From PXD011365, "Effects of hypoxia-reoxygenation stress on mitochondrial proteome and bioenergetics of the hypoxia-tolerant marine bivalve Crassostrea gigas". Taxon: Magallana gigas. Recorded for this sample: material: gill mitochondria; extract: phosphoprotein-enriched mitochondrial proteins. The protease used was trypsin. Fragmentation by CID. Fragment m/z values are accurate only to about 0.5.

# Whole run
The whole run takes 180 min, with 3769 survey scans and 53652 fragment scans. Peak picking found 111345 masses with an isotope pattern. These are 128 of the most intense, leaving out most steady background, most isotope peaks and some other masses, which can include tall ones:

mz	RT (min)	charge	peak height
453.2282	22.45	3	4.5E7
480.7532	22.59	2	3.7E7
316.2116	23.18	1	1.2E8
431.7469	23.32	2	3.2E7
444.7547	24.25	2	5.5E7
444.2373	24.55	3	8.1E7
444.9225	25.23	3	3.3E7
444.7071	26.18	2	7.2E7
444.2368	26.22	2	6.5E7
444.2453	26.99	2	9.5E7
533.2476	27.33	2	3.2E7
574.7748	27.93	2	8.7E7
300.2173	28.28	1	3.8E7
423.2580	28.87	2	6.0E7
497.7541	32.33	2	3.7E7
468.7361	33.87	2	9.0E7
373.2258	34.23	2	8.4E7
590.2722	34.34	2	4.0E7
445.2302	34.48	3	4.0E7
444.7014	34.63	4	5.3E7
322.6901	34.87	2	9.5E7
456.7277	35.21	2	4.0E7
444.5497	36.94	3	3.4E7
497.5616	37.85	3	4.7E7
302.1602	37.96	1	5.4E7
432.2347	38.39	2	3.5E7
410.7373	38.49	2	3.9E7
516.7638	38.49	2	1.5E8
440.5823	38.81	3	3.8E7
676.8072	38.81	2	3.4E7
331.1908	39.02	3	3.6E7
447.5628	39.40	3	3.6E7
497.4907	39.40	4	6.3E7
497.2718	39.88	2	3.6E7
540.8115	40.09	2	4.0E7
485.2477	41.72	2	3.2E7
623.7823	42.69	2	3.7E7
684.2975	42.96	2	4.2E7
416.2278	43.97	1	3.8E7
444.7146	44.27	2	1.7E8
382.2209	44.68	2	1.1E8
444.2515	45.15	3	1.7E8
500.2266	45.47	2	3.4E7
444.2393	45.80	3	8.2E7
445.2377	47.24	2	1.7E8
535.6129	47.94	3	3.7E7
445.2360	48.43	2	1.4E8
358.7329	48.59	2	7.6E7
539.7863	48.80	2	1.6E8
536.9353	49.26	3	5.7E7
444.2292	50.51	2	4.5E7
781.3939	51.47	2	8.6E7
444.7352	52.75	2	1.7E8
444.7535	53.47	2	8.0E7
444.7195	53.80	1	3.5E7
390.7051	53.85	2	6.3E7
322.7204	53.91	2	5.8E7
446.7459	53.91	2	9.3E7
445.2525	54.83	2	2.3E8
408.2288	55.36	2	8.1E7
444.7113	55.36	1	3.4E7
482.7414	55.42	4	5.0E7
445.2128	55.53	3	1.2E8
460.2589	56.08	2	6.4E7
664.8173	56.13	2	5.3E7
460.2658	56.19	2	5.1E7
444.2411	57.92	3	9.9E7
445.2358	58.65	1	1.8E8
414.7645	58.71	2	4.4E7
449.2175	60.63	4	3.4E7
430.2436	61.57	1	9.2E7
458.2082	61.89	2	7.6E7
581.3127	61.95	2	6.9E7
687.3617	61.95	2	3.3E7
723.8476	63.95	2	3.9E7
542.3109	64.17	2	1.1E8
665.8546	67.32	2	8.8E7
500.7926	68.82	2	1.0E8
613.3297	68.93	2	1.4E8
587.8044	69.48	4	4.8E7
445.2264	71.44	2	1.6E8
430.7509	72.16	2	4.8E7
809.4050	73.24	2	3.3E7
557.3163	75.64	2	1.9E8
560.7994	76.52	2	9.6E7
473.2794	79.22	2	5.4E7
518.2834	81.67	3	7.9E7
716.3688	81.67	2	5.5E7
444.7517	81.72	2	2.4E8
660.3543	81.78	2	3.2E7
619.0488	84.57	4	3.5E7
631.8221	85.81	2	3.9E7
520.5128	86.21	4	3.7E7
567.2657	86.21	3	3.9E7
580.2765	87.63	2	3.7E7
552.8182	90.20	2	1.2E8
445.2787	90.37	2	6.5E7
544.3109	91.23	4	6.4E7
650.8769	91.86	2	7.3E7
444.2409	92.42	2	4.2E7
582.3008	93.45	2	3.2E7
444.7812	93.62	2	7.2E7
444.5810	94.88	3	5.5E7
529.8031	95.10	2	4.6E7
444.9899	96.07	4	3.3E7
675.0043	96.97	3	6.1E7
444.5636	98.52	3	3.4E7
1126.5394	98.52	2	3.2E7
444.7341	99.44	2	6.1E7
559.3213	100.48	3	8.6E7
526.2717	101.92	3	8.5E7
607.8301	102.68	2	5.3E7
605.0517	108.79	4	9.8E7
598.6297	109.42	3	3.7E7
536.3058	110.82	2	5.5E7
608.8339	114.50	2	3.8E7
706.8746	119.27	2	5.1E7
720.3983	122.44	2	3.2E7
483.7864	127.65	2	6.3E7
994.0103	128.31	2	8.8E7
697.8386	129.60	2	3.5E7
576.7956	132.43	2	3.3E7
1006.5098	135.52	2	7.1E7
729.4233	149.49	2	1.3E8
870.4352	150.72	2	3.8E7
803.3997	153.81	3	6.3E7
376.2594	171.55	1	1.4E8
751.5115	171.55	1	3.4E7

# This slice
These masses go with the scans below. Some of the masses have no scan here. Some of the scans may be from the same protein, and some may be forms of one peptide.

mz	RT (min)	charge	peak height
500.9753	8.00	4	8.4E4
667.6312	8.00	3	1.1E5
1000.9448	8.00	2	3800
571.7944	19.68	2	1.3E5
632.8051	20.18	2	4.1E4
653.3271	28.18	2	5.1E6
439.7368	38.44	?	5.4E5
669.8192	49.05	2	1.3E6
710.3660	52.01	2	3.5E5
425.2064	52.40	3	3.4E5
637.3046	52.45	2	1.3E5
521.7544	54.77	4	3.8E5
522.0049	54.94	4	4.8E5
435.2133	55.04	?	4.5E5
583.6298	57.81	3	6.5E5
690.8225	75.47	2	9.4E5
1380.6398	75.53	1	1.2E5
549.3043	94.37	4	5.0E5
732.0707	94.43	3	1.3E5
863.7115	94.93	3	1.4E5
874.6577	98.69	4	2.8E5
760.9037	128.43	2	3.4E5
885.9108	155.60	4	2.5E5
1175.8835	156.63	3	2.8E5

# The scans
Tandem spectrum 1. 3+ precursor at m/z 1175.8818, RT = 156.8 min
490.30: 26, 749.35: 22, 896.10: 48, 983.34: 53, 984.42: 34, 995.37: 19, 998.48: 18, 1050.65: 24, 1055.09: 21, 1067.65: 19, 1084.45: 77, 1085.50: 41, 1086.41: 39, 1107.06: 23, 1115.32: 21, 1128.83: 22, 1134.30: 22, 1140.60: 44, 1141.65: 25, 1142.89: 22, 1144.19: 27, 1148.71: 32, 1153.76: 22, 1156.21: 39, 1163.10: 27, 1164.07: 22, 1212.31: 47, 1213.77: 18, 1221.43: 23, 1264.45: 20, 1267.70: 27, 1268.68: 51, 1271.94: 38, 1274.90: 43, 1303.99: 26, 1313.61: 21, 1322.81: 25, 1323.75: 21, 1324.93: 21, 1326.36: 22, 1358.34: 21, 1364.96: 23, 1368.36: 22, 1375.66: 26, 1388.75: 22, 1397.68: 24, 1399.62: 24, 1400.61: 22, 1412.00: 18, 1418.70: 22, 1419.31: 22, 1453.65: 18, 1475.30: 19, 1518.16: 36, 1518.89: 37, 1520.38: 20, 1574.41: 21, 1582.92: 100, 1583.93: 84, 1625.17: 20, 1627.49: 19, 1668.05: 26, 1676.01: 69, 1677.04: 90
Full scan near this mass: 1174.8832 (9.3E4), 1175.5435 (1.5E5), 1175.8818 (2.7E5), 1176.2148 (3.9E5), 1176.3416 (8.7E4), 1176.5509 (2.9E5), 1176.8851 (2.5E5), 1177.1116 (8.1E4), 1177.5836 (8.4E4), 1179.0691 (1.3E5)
Peptide: GLATFSLTEDVLKDEYDDLSDLTSM[Oxidation]QMESVR picked at isotope +1 (confidence 75%)
From: Cytochrome b5 heme-binding domain-containing protein (A0A8W8L5J0, Magallana gigas), if the peptide is right
Fragment annotation: {"y(4) or b(5)": 490.30, "y(6)": 749.35, "y(7)": 896.10, "y(8)": 983.34, "y(8) 13C": 984.42, "y(9)": 1084.45, "y(9) 13C": 1085.50, "b(20) 2+": 1107.06, "b(22)-H2O 2+": 1212.31, "b(22) 2+": 1221.43, "b(23) 2+": 1271.94, "b(13)": 1375.66, "b(25) 2+": 1388.75, "y(12)": 1399.62, "y(12) 13C": 1400.61, "y(26) 2+ or b(27) 2+": 1518.16, "b(28) 2+": 1582.92, "y(14)": 1627.49, "b(30) 2+": 1676.01}

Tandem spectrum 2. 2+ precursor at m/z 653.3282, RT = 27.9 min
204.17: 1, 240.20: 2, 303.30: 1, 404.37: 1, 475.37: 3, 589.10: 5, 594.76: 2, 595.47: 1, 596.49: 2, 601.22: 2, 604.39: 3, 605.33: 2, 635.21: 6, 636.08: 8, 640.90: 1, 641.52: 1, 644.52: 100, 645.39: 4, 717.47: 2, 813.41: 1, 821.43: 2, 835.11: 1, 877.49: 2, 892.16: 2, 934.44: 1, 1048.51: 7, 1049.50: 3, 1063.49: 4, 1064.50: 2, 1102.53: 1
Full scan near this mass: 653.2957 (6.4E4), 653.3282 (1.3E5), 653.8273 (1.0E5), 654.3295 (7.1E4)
Peptide: unknown

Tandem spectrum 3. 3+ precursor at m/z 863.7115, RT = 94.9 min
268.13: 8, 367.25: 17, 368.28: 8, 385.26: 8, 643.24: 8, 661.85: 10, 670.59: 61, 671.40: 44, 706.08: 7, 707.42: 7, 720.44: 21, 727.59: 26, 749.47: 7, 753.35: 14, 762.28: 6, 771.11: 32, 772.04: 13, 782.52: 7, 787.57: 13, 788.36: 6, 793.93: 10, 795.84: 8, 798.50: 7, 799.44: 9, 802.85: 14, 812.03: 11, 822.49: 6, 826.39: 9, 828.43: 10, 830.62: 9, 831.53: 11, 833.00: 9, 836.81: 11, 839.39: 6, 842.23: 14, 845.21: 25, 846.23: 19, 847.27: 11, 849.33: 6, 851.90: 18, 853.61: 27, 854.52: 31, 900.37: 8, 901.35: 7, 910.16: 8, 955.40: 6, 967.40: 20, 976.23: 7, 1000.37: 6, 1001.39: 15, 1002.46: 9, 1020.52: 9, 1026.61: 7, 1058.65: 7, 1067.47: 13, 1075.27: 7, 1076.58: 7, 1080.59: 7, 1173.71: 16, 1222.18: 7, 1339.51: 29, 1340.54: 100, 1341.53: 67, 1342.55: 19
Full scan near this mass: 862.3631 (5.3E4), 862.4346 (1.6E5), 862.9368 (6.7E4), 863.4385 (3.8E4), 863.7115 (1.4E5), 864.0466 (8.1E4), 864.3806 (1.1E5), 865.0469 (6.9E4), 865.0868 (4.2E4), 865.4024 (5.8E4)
Peptide: SVTNFSSAHDTDC[Carbamidomethyl]SLTIDTVMC[Carbamidomethyl]K (confidence 90%)
From: protein-glutamine gamma-glutamyltransferase (CGI_10009854, K1QKI2, Magallana gigas)
Fragment annotation: {"b(4)-NH3": 385.26, "y(6)": 753.35, "b(15)-H2O 2+": 802.85, "b(15) 2+": 812.03, "y(7)-NH3": 849.33, "b(16)-H2O 2+": 853.61, "y(8)": 967.40, "b(20)-H2O 2+": 1067.47, "b(20) 2+": 1076.58, "y(9)": 1080.59, "b(22) 2+": 1222.18}

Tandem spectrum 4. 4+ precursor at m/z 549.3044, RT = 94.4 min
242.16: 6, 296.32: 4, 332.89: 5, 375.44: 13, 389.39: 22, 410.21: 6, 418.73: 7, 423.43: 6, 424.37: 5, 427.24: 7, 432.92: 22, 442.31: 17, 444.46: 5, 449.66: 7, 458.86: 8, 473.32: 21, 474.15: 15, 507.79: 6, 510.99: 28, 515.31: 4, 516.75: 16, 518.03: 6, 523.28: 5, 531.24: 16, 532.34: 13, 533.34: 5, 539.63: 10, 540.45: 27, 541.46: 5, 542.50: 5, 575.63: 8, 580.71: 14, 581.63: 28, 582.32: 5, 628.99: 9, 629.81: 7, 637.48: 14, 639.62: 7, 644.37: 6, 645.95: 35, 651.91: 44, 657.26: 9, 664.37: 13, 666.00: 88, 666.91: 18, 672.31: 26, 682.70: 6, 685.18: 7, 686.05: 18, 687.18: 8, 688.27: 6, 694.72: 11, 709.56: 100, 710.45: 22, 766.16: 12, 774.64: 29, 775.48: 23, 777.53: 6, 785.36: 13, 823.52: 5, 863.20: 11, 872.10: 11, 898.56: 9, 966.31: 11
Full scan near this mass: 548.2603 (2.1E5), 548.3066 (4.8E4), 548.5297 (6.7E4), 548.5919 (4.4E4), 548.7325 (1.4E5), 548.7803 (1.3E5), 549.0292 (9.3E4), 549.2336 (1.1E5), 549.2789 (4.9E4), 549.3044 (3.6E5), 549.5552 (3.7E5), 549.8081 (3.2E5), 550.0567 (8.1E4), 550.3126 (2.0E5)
Peptide: IKPLPDLSGLDEEKLAEQAK (confidence 99%)
From: Troponin T (A0A8W8N9K9, Magallana gigas)
Fragment annotation: {"b(2)": 242.16, "b(6) 2+": 332.89, "b(7) 2+": 389.39, "b(8) 2+": 432.92, "y(8) 2+": 458.86, "b(10) 2+": 518.03, "y(9) 2+": 523.28, "b(11) 2+": 575.63, "y(10) 2+": 580.71, "y(11) 2+": 637.48, "y(18)-H2O 3+": 645.95, "y(18) 3+": 651.91, "b(6)": 664.37, "y(12) 2+": 666.00, "y(19) 3+": 694.72, "y(13) 2+": 709.56, "y(14) 2+": 766.16, "b(7)": 777.53, "y(15) 2+": 823.52, "y(16) 2+": 872.10, "y(8)-H2O": 898.56}

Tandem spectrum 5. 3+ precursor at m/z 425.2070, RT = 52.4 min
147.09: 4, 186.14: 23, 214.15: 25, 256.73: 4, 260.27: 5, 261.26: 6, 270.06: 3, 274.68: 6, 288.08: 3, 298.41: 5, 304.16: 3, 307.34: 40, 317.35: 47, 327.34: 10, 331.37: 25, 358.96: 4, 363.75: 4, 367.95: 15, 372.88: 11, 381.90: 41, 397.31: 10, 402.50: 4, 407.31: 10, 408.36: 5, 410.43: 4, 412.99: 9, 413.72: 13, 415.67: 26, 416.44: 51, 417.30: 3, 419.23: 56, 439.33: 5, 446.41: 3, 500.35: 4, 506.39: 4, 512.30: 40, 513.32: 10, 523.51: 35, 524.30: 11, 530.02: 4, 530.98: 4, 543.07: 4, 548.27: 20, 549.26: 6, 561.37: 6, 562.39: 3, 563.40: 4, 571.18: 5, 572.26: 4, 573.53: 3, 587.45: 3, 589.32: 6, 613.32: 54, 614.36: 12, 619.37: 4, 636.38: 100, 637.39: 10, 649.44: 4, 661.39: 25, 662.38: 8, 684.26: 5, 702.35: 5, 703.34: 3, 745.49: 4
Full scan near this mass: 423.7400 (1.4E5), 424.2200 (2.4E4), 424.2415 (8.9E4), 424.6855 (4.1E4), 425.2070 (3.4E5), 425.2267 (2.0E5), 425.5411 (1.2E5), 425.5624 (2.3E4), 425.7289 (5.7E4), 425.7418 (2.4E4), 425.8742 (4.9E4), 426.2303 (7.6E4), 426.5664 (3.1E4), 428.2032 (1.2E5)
Peptide: FREDITDSYK (confidence 99%)
From: protein-glutamine gamma-glutamyltransferase (CGI_10009854, K1QKI2, Magallana gigas)
Fragment annotation: {"y(1)": 147.09, "b(2)": 304.16, "y(5) 2+": 307.34, "b(5) 2+": 331.37, "y(6) 2+": 363.75, "b(6)-H2O 2+": 372.88, "b(6) 2+": 381.90, "y(3)": 397.31, "p-H2O 3+": 419.23, "b(7) 2+": 439.33, "y(4)": 512.30, "y(4) 13C": 513.32, "b(4)": 548.27, "b(4) 13C": 549.26, "y(5)": 613.32, "y(5) 13C": 614.36, "b(5)": 661.39, "b(5) 13C": 662.38}

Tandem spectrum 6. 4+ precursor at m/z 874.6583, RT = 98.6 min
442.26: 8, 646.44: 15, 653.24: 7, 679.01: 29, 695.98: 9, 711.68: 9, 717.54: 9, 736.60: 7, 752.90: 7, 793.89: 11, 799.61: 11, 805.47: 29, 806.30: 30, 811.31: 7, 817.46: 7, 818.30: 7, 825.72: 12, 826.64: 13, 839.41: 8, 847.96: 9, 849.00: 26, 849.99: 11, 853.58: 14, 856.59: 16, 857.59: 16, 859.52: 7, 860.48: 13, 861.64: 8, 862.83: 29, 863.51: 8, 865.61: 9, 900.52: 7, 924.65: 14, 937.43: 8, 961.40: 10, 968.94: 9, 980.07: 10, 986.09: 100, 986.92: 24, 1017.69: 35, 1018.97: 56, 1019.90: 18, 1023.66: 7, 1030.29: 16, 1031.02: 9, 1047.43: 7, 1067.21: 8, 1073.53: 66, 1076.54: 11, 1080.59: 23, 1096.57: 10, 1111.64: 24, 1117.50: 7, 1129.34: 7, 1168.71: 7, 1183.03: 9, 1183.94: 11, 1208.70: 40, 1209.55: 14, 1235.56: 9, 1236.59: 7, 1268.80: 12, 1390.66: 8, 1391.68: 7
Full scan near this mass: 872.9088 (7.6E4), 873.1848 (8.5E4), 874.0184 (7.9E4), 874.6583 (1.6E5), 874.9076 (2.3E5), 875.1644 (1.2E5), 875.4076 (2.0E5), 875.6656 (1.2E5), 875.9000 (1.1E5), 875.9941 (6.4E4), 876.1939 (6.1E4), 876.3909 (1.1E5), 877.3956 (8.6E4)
Peptide: YDYVGQLLKPGEVPHDYTDTEDENPEKSEK (confidence 90%)
From: Cytochrome b5 heme-binding domain-containing protein (A0A8W8L5J0, Magallana gigas)
Fragment annotation: {"b(3)": 442.26, "y(16) 3+": 646.44, "y(6)": 717.54, "y(21) 3+": 806.30, "a(7)": 811.31, "b(7)": 839.41, "b(15) 2+ or y(22) 3+": 849.00, "y(15) 2+": 900.52, "y(16) 2+": 968.94, "y(26) 3+": 986.09, "y(17) 2+": 1017.69, "y(27) 3+": 1018.97, "y(18) 2+": 1067.21, "y(28) 3+": 1073.53, "b(9)": 1080.59, "b(29) 3+": 1117.50, "y(21) 2+": 1208.70, "b(22) 2+": 1268.80}

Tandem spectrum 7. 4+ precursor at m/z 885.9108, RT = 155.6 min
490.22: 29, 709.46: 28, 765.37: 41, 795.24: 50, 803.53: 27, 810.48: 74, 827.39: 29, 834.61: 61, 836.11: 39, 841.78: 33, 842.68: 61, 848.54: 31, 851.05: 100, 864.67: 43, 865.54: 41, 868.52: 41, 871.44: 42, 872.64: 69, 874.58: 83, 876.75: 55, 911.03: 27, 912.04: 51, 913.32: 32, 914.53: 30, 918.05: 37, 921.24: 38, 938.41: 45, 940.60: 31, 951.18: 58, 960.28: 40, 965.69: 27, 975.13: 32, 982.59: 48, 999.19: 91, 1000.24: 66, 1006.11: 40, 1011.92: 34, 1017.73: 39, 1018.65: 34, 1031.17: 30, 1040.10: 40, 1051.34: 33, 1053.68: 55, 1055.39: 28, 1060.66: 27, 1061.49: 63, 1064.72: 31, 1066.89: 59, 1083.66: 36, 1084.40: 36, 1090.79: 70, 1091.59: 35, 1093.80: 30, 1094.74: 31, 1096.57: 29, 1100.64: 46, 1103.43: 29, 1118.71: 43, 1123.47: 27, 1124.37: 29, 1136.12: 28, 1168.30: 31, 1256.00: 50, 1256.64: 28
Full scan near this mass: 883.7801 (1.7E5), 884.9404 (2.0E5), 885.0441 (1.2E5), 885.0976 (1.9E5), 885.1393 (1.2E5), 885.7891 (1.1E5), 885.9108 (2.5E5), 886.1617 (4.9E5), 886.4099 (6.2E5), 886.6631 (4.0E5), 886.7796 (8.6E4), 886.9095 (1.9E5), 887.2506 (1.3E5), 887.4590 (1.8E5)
Peptide: GLATFSLTEDVLKDEYDDLSDLTSM[Oxidation]QM[Oxidation]ESVR (confidence 90%)
From: Cytochrome b5 heme-binding domain-containing protein (A0A8W8L5J0, Magallana gigas)
Fragment annotation: {"y(4) or b(5)": 490.22, "y(6)": 765.37, "b(15) 2+": 810.48, "y(8)": 999.19, "y(8) 13C": 1000.24, "y(18) 2+": 1083.66, "y(29) 3+": 1124.37}

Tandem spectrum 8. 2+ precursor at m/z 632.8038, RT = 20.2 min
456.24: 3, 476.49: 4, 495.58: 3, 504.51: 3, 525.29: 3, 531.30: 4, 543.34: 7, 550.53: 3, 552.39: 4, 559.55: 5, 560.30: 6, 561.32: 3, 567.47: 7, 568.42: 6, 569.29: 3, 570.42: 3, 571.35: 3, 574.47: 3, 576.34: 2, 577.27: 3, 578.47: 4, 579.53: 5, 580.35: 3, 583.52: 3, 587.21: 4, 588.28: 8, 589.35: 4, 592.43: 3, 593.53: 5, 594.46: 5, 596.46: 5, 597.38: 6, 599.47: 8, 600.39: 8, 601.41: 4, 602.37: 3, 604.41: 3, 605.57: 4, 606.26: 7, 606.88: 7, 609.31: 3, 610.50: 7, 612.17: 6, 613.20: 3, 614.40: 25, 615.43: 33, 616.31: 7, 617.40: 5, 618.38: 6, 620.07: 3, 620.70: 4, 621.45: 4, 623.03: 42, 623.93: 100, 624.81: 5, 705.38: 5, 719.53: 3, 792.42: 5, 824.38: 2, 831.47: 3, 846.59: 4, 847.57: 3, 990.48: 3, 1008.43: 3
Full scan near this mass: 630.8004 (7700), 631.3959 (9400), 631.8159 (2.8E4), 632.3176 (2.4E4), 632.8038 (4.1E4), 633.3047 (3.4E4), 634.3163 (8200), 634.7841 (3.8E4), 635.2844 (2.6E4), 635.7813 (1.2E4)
Peptide: QQTDSSSGDIVK (confidence 60%)
From: Mitochondria-eating protein C-terminal domain-containing protein (A0A8W8KWP1, Magallana gigas), if the peptide is right
Fragment annotation: {"y(5)": 531.30, "b(5)": 560.30, "b(5) 13C": 561.32, "y(6)-H2O": 600.39, "y(6)": 618.38, "p-H2O 2+": 623.93, "y(7)": 705.38, "y(8)": 792.42, "y(10)-H2O": 990.48, "y(10)": 1008.43}

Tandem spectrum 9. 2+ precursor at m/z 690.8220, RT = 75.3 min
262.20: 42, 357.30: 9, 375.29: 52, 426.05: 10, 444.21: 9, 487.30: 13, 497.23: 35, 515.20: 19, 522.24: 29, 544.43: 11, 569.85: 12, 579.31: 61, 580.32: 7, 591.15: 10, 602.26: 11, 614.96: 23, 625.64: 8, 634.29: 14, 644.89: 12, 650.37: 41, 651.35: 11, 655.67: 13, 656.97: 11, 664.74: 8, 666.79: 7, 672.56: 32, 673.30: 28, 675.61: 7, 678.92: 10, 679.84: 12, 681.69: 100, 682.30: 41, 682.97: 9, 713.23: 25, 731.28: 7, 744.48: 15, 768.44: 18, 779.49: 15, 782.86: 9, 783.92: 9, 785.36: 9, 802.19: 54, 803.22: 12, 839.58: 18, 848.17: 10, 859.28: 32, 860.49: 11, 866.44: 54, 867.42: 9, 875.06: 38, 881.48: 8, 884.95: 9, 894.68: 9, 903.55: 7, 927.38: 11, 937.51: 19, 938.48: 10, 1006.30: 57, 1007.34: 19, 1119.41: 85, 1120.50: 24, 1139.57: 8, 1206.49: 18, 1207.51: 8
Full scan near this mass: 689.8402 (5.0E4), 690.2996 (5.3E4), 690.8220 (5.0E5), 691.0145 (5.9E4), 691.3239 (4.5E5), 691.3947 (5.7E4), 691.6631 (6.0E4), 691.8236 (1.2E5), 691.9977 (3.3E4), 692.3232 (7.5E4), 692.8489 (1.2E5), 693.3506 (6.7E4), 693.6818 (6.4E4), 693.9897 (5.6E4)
Peptide: [Acetyl]-AENSASEAGFISR (confidence 99%)
From: Cytochrome b5 heme-binding domain-containing protein (A0A8W8L5J0, Magallana gigas)
Fragment annotation: {"y(2)": 262.20, "y(3)-H2O or b(3)": 357.30, "y(3)": 375.29, "b(4)-H2O": 426.05, "b(4)": 444.21, "b(5)-H2O": 497.23, "b(5)": 515.20, "y(4)": 522.24, "y(11) 2+": 569.85, "y(5)": 579.31, "y(5) 13C": 580.32, "b(6)": 602.26, "y(12) 2+": 634.29, "y(6)": 650.37, "y(6) 13C": 651.35, "p-H2O 2+": 681.69, "b(7)-H2O": 713.23, "b(7)": 731.28, "y(7)": 779.49, "b(8)-NH3": 785.36, "b(8)": 802.19, "b(8) 13C": 803.22, "b(9)": 859.28, "y(8)": 866.44, "y(8) 13C": 867.42, "y(9)": 937.51, "y(9) 13C": 938.48, "b(10)": 1006.30, "b(10) 13C": 1007.34, "b(11)": 1119.41, "b(12)": 1206.49, "b(12) 13C": 1207.51}

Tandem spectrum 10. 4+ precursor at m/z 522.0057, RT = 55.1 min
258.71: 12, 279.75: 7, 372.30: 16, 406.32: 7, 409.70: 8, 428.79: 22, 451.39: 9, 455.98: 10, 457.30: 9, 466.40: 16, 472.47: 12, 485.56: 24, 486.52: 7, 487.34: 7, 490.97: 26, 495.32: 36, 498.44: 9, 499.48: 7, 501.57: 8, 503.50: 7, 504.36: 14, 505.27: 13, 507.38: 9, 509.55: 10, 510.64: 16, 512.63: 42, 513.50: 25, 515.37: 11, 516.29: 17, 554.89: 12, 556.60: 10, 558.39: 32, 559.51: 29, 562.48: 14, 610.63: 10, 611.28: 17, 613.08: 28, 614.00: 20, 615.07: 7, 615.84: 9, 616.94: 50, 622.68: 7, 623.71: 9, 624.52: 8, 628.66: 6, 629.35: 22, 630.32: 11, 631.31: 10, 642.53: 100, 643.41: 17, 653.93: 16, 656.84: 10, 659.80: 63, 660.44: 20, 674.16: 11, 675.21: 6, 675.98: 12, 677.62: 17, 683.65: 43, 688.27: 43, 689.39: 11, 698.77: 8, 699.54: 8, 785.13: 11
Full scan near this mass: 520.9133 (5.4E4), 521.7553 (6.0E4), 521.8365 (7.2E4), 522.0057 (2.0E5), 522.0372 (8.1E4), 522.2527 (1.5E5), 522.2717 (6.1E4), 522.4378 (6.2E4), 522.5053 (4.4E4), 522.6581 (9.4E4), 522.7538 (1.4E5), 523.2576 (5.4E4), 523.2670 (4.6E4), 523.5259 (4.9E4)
Peptide: TVLPHHMAGGPQGLGDPEDR picked at isotope +1 (confidence 99%)
From: COX assembly mitochondrial protein (A0A8W8NWG7, Magallana gigas)
Fragment annotation: {"b(10) 2+": 501.57, "y(4)": 516.29, "y(18) 3+": 628.66, "b(13) 2+": 642.53, "y(6)": 688.27, "y(6) 13C": 689.39, "b(14) 2+": 698.77, "b(16) 2+": 785.13}

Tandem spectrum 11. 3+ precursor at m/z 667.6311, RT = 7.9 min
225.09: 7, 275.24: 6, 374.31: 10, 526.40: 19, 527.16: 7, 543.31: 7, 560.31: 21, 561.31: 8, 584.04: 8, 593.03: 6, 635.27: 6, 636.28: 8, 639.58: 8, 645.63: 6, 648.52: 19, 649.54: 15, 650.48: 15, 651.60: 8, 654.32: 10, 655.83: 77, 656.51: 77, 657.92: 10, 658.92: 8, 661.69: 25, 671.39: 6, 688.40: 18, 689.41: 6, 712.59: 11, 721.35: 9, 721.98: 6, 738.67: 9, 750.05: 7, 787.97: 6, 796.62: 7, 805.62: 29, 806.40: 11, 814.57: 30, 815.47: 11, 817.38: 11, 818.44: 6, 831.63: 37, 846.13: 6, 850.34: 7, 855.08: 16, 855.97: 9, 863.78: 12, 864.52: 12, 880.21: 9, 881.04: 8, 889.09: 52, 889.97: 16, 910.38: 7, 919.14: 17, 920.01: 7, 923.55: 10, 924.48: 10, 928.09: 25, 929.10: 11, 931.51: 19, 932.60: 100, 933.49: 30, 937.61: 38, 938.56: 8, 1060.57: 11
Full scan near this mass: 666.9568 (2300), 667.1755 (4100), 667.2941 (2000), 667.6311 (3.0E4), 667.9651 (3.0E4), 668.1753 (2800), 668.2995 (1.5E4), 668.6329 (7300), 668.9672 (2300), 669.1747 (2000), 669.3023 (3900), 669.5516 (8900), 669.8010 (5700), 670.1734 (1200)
Peptide: HSDGEKTGEENEQGEVQK (confidence 99%)
From: Troponin T (A0A8W8N9K9, Magallana gigas)
Fragment annotation: {"b(2)": 225.09, "y(2)": 275.24, "y(3)": 374.31, "y(5)": 560.31, "y(5) 13C": 561.31, "b(6)-H2O": 636.28, "b(12)-H2O 2+": 648.52, "b(6)": 654.32, "p-H2O 3+": 661.69, "y(6)-NH3": 671.39, "y(6)": 688.40, "y(6) 13C": 689.41, "b(13) 2+": 721.35, "y(13) 2+": 738.67, "b(14) 2+": 750.05, "b(15) 2+": 814.57, "y(7)": 817.38, "y(7) 13C": 818.44, "y(15) 2+": 831.63, "b(16)-H2O 2+": 855.08, "b(16) 2+": 863.78, "y(16) 2+": 889.09, "b(17)-H2O 2+": 919.14, "b(17) 2+": 928.09, "y(8)": 931.51, "y(17) 2+": 932.60, "y(9)": 1060.57}

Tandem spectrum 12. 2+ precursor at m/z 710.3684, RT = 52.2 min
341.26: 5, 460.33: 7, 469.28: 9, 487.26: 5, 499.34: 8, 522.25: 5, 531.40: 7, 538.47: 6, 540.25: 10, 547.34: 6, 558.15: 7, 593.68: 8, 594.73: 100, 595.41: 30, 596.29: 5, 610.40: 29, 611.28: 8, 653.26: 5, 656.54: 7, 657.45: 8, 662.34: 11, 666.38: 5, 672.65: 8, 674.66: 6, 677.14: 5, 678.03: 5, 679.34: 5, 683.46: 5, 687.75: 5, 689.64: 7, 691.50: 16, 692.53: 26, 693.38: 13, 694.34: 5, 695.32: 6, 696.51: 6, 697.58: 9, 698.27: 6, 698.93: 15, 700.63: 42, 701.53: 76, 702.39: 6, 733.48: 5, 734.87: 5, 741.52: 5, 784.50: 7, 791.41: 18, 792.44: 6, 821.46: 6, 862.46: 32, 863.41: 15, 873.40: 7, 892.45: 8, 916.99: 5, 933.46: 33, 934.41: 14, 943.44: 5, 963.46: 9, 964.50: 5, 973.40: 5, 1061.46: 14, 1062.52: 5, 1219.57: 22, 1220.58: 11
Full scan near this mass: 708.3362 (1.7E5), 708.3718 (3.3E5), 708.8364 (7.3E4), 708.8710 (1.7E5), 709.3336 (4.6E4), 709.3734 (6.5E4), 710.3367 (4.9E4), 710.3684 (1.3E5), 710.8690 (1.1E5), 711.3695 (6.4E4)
Peptide: TVSAQAAEDSTVLK (confidence 99%)
From: lysophospholipase (A0A8W8HWZ8, Magallana gigas)
Fragment annotation: {"y(4)": 460.33, "b(5)-H2O": 469.28, "b(5)": 487.26, "b(6)-H2O": 540.25, "y(5)": 547.34, "y(12) 2+": 610.40, "y(6)": 662.34, "p-H2O 2+": 701.53, "y(7)": 791.41, "y(7) 13C": 792.44, "y(8)": 862.46, "y(8) 13C": 863.41, "b(9)": 873.40, "y(9)": 933.46, "y(9) 13C": 934.41, "b(10)-NH3": 943.44, "b(11) or y(10)": 1061.46, "y(12)": 1219.57, "y(12) 13C": 1220.58}

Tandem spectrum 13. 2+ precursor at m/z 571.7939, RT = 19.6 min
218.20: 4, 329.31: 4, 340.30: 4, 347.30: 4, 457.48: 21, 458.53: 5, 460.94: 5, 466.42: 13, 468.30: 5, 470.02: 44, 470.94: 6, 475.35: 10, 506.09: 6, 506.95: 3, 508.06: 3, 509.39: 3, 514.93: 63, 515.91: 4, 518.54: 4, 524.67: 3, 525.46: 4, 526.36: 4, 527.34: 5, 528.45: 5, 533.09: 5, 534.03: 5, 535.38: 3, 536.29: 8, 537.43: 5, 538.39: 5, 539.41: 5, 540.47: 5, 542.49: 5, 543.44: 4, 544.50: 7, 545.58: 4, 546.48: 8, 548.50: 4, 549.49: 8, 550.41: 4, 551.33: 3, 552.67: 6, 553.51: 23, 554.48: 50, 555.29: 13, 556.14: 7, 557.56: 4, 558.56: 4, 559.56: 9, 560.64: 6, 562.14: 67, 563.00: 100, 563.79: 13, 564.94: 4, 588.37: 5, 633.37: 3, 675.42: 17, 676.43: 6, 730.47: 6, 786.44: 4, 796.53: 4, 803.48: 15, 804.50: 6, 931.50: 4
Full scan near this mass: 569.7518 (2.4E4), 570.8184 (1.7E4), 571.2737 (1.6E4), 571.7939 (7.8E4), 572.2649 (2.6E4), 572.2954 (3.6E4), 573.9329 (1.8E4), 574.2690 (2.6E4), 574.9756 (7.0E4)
Peptide: NPQQSLQEAK (confidence 99%)
From: 45 kDa calcium-binding protein (A0A8W8K4M6, Magallana gigas)
Fragment annotation: {"y(2)": 218.20, "b(3)": 340.30, "y(3)": 347.30, "y(8)-H2O 2+ or y(4)-H2O": 457.48, "y(8) 2+": 466.42, "b(4)": 468.30, "y(4)": 475.35, "y(9) 2+": 514.93, "p-H2O 2+": 563.00, "y(5)": 588.37, "y(6)": 675.42, "y(6) 13C": 676.43, "y(7)-NH3": 786.44, "b(7)": 796.53, "y(7)": 803.48, "y(7) 13C": 804.50, "y(8)": 931.50}

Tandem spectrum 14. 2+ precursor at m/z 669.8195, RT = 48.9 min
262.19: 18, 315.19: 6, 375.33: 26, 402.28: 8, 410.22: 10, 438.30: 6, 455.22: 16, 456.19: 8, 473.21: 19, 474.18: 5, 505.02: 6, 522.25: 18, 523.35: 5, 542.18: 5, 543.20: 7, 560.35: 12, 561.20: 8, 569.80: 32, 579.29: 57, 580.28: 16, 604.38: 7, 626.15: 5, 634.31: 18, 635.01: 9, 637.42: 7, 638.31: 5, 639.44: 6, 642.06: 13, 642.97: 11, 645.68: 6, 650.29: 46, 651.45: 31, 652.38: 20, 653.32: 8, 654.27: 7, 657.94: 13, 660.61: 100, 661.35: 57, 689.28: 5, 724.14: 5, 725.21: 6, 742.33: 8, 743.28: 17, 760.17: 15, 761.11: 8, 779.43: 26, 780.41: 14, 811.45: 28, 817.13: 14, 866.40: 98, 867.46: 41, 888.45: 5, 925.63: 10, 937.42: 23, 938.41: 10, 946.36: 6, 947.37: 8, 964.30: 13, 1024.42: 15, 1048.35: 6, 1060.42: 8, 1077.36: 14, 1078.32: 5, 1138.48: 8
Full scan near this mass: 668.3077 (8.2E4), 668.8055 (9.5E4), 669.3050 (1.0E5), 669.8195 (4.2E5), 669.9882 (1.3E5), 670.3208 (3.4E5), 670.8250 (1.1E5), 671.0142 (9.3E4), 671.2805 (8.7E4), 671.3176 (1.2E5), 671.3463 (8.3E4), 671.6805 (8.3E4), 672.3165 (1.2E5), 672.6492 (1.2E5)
Compared with scan 9, this peptide measures about 42.01 Da lighter. Recurring here: that scan's y(4), y(5), y(6), y(7), y(8), y(9), y(11) 2+ and y(12) 2+. Shifted by that mass: that scan's b(4) to 402.28, b(5) to 473.21, b(6) to 560.35, b(7) to 689.28, b(8) to 760.17.
Peptide: AENSASEAGFISR (confidence 99%)
From: Cytochrome b5 heme-binding domain-containing protein (A0A8W8L5J0, Magallana gigas)
Fragment annotation: {"y(2)": 262.19, "b(3)": 315.19, "y(3)": 375.33, "b(4)": 402.28, "b(5)-H2O": 455.22, "b(5)": 473.21, "b(5) 13C": 474.18, "y(4)": 522.25, "y(4) 13C": 523.35, "b(6)-H2O": 542.18, "b(6)-NH3": 543.20, "b(6)": 560.35, "y(11) 2+": 569.80, "y(5)": 579.29, "y(5) 13C": 580.28, "y(12) 2+": 634.31, "y(6)": 650.29, "p-H2O 2+": 660.61, "b(7)": 689.28, "b(8)-H2O": 742.33, "b(8)-NH3": 743.28, "b(8)": 760.17, "b(8) 13C": 761.11, "y(7)": 779.43, "y(7) 13C": 780.41, "b(9)": 817.13, "y(8)": 866.40, "y(8) 13C": 867.46, "y(9)": 937.42, "y(9) 13C": 938.41, "b(10)-H2O": 946.36, "b(10)-NH3": 947.37, "b(10)": 964.30, "y(10)": 1024.42, "b(11)-NH3": 1060.42, "b(11)": 1077.36, "b(11) 13C": 1078.32, "y(11)": 1138.48}

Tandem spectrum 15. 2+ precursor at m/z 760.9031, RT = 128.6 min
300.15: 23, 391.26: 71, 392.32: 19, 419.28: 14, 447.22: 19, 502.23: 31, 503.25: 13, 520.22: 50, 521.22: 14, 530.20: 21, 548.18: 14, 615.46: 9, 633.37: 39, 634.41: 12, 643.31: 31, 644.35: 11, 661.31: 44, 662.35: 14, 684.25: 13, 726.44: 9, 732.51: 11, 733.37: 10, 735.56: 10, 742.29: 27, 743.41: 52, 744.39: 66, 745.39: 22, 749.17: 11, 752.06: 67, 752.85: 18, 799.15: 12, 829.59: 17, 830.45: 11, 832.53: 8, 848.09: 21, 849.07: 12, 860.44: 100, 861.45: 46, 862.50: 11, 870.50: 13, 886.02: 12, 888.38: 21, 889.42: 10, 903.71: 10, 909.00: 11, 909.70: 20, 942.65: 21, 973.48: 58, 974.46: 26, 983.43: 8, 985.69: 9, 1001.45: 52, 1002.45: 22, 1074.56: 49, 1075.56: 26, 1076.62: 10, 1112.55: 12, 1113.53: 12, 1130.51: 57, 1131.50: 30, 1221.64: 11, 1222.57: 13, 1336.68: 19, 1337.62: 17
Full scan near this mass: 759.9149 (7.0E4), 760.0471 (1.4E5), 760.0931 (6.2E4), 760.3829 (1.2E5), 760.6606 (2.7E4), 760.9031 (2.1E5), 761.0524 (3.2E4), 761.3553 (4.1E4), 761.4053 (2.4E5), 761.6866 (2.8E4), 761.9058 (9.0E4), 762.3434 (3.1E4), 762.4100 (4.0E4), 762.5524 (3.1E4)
Peptide: PSDFTLVQLEPFK (confidence 99%)
From: protein-glutamine gamma-glutamyltransferase (CGI_10009854, K1QKI2, Magallana gigas)
Fragment annotation: {"b(3)": 300.15, "y(3)": 391.26, "y(3) 13C": 392.32, "b(4)": 447.22, "y(4)-H2O": 502.23, "y(4)": 520.22, "y(4) 13C": 521.22, "b(5)-H2O": 530.20, "b(5)": 548.18, "y(5)": 633.37, "y(5) 13C": 634.41, "b(6)-H2O": 643.31, "b(6)-H2O 13C": 644.35, "b(6)": 661.31, "b(6) 13C": 662.35, "b(7)-H2O": 742.29, "p-H2O 2+": 752.06, "y(7)": 860.44, "y(7) 13C": 861.45, "b(8)": 888.38, "b(8) 13C": 889.42, "y(8)": 973.48, "y(8) 13C": 974.46, "b(9)-H2O": 983.43, "b(9)": 1001.45, "b(9) 13C": 1002.45, "y(9)": 1074.56, "y(9) 13C": 1075.56, "b(10)-H2O": 1112.55, "b(10)": 1130.51, "b(10) 13C": 1131.50, "y(10)": 1221.64, "y(11)": 1336.68, "y(11) 13C": 1337.62}

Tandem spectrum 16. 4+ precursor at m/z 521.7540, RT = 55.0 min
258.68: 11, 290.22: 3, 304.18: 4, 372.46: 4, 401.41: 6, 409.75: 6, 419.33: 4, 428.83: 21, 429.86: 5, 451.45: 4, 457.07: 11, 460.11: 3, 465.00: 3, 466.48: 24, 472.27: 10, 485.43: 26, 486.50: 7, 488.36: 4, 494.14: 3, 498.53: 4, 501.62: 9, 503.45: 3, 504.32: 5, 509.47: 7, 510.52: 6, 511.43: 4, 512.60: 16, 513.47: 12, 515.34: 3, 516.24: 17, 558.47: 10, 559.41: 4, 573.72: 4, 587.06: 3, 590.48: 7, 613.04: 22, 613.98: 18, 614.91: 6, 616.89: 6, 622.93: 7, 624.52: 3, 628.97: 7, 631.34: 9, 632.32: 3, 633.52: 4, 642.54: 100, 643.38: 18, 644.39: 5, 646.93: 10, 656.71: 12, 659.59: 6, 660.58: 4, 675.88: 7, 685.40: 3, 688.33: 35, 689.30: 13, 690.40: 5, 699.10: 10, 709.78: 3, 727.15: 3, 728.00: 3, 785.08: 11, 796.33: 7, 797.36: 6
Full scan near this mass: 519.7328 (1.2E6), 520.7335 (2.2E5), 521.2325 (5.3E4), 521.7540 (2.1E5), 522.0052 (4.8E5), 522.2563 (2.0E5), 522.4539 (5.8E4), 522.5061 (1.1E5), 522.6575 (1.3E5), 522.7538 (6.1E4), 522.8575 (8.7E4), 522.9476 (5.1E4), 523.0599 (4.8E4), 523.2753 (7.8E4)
Peptide: TVLPHHMAGGPQGLGDPEDR (confidence 99%)
From: COX assembly mitochondrial protein (A0A8W8NWG7, Magallana gigas)
Fragment annotation: {"y(4) 2+": 258.68, "y(2)": 290.22, "y(3)": 419.33, "b(13) 3+": 428.83, "b(14) 3+": 466.48, "b(15) 3+": 485.43, "b(10) 2+": 501.62, "y(4)": 516.24, "y(5)": 631.34, "y(5) 13C": 632.32, "b(13) 2+": 642.54, "b(6)": 685.40, "y(6)": 688.33, "y(6) 13C": 689.30, "b(14) 2+": 699.10, "b(16) 2+": 785.08}

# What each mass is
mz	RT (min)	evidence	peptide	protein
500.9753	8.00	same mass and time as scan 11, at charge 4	HSDGEKTGEENEQGEVQK	Troponin T (A0A8W8N9K9)
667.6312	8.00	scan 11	HSDGEKTGEENEQGEVQK	Troponin T (A0A8W8N9K9)
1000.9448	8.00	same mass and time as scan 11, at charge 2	HSDGEKTGEENEQGEVQK	Troponin T (A0A8W8N9K9)
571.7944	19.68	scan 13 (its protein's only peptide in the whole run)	NPQQSLQEAK	45 kDa calcium-binding protein (A0A8W8K4M6) (rests on one peptide)
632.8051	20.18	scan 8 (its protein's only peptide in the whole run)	QQTDSSSGDIVK (uncertain)	Mitochondria-eating protein C-terminal domain-containing protein (A0A8W8KWP1), if the peptide is right (rests on one peptide)
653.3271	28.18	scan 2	not assigned	-
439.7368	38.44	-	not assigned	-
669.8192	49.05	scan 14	AENSASEAGFISR	Cytochrome b5 heme-binding domain-containing protein (A0A8W8L5J0)
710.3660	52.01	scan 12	TVSAQAAEDSTVLK	lysophospholipase (A0A8W8HWZ8)
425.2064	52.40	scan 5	FREDITDSYK	protein-glutamine gamma-glutamyltransferase (K1QKI2)
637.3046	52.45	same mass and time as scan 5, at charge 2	FREDITDSYK	protein-glutamine gamma-glutamyltransferase (K1QKI2)
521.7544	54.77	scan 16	TVLPHHMAGGPQGLGDPEDR	COX assembly mitochondrial protein (A0A8W8NWG7)
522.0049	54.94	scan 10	TVLPHHMAGGPQGLGDPEDR picked at isotope +1	COX assembly mitochondrial protein (A0A8W8NWG7)
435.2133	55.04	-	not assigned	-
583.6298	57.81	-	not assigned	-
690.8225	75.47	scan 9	[Acetyl]-AENSASEAGFISR	Cytochrome b5 heme-binding domain-containing protein (A0A8W8L5J0)
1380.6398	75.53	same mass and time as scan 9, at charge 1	[Acetyl]-AENSASEAGFISR	Cytochrome b5 heme-binding domain-containing protein (A0A8W8L5J0)
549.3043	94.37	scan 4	IKPLPDLSGLDEEKLAEQAK	Troponin T (A0A8W8N9K9)
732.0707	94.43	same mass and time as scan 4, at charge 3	IKPLPDLSGLDEEKLAEQAK	Troponin T (A0A8W8N9K9)
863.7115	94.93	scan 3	SVTNFSSAHDTDC[Carbamidomethyl]SLTIDTVMC[Carbamidomethyl]K	protein-glutamine gamma-glutamyltransferase (K1QKI2)
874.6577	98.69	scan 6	YDYVGQLLKPGEVPHDYTDTEDENPEKSEK	Cytochrome b5 heme-binding domain-containing protein (A0A8W8L5J0)
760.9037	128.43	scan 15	PSDFTLVQLEPFK	protein-glutamine gamma-glutamyltransferase (K1QKI2)
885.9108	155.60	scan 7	GLATFSLTEDVLKDEYDDLSDLTSM[Oxidation]QM[Oxidation]ESVR	Cytochrome b5 heme-binding domain-containing protein (A0A8W8L5J0)
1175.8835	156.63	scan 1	GLATFSLTEDVLKDEYDDLSDLTSM[Oxidation]QMESVR picked at isotope +1 (uncertain)	Cytochrome b5 heme-binding domain-containing protein (A0A8W8L5J0), if the peptide is right

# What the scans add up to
- Scans 3, 5 and 15: 3 peptides of protein-glutamine gamma-glutamyltransferase (CGI_10009854, K1QKI2, Magallana gigas). These scans cover residues 1049-1061, 1276-1298 and 1431-1440 of its 1685 residues.
- Scans 4 and 11: 2 peptides of Troponin T (A0A8W8N9K9, Magallana gigas). These scans cover residues 162-179 and 196-215 of its 311 residues.
- Scans 6, 7, 9 and 14: 3 peptides of Cytochrome b5 heme-binding domain-containing protein (A0A8W8L5J0, Magallana gigas). These scans cover residues 2-14, 115-145 and 155-184 of its 192 residues. Scan 1 may belong here too.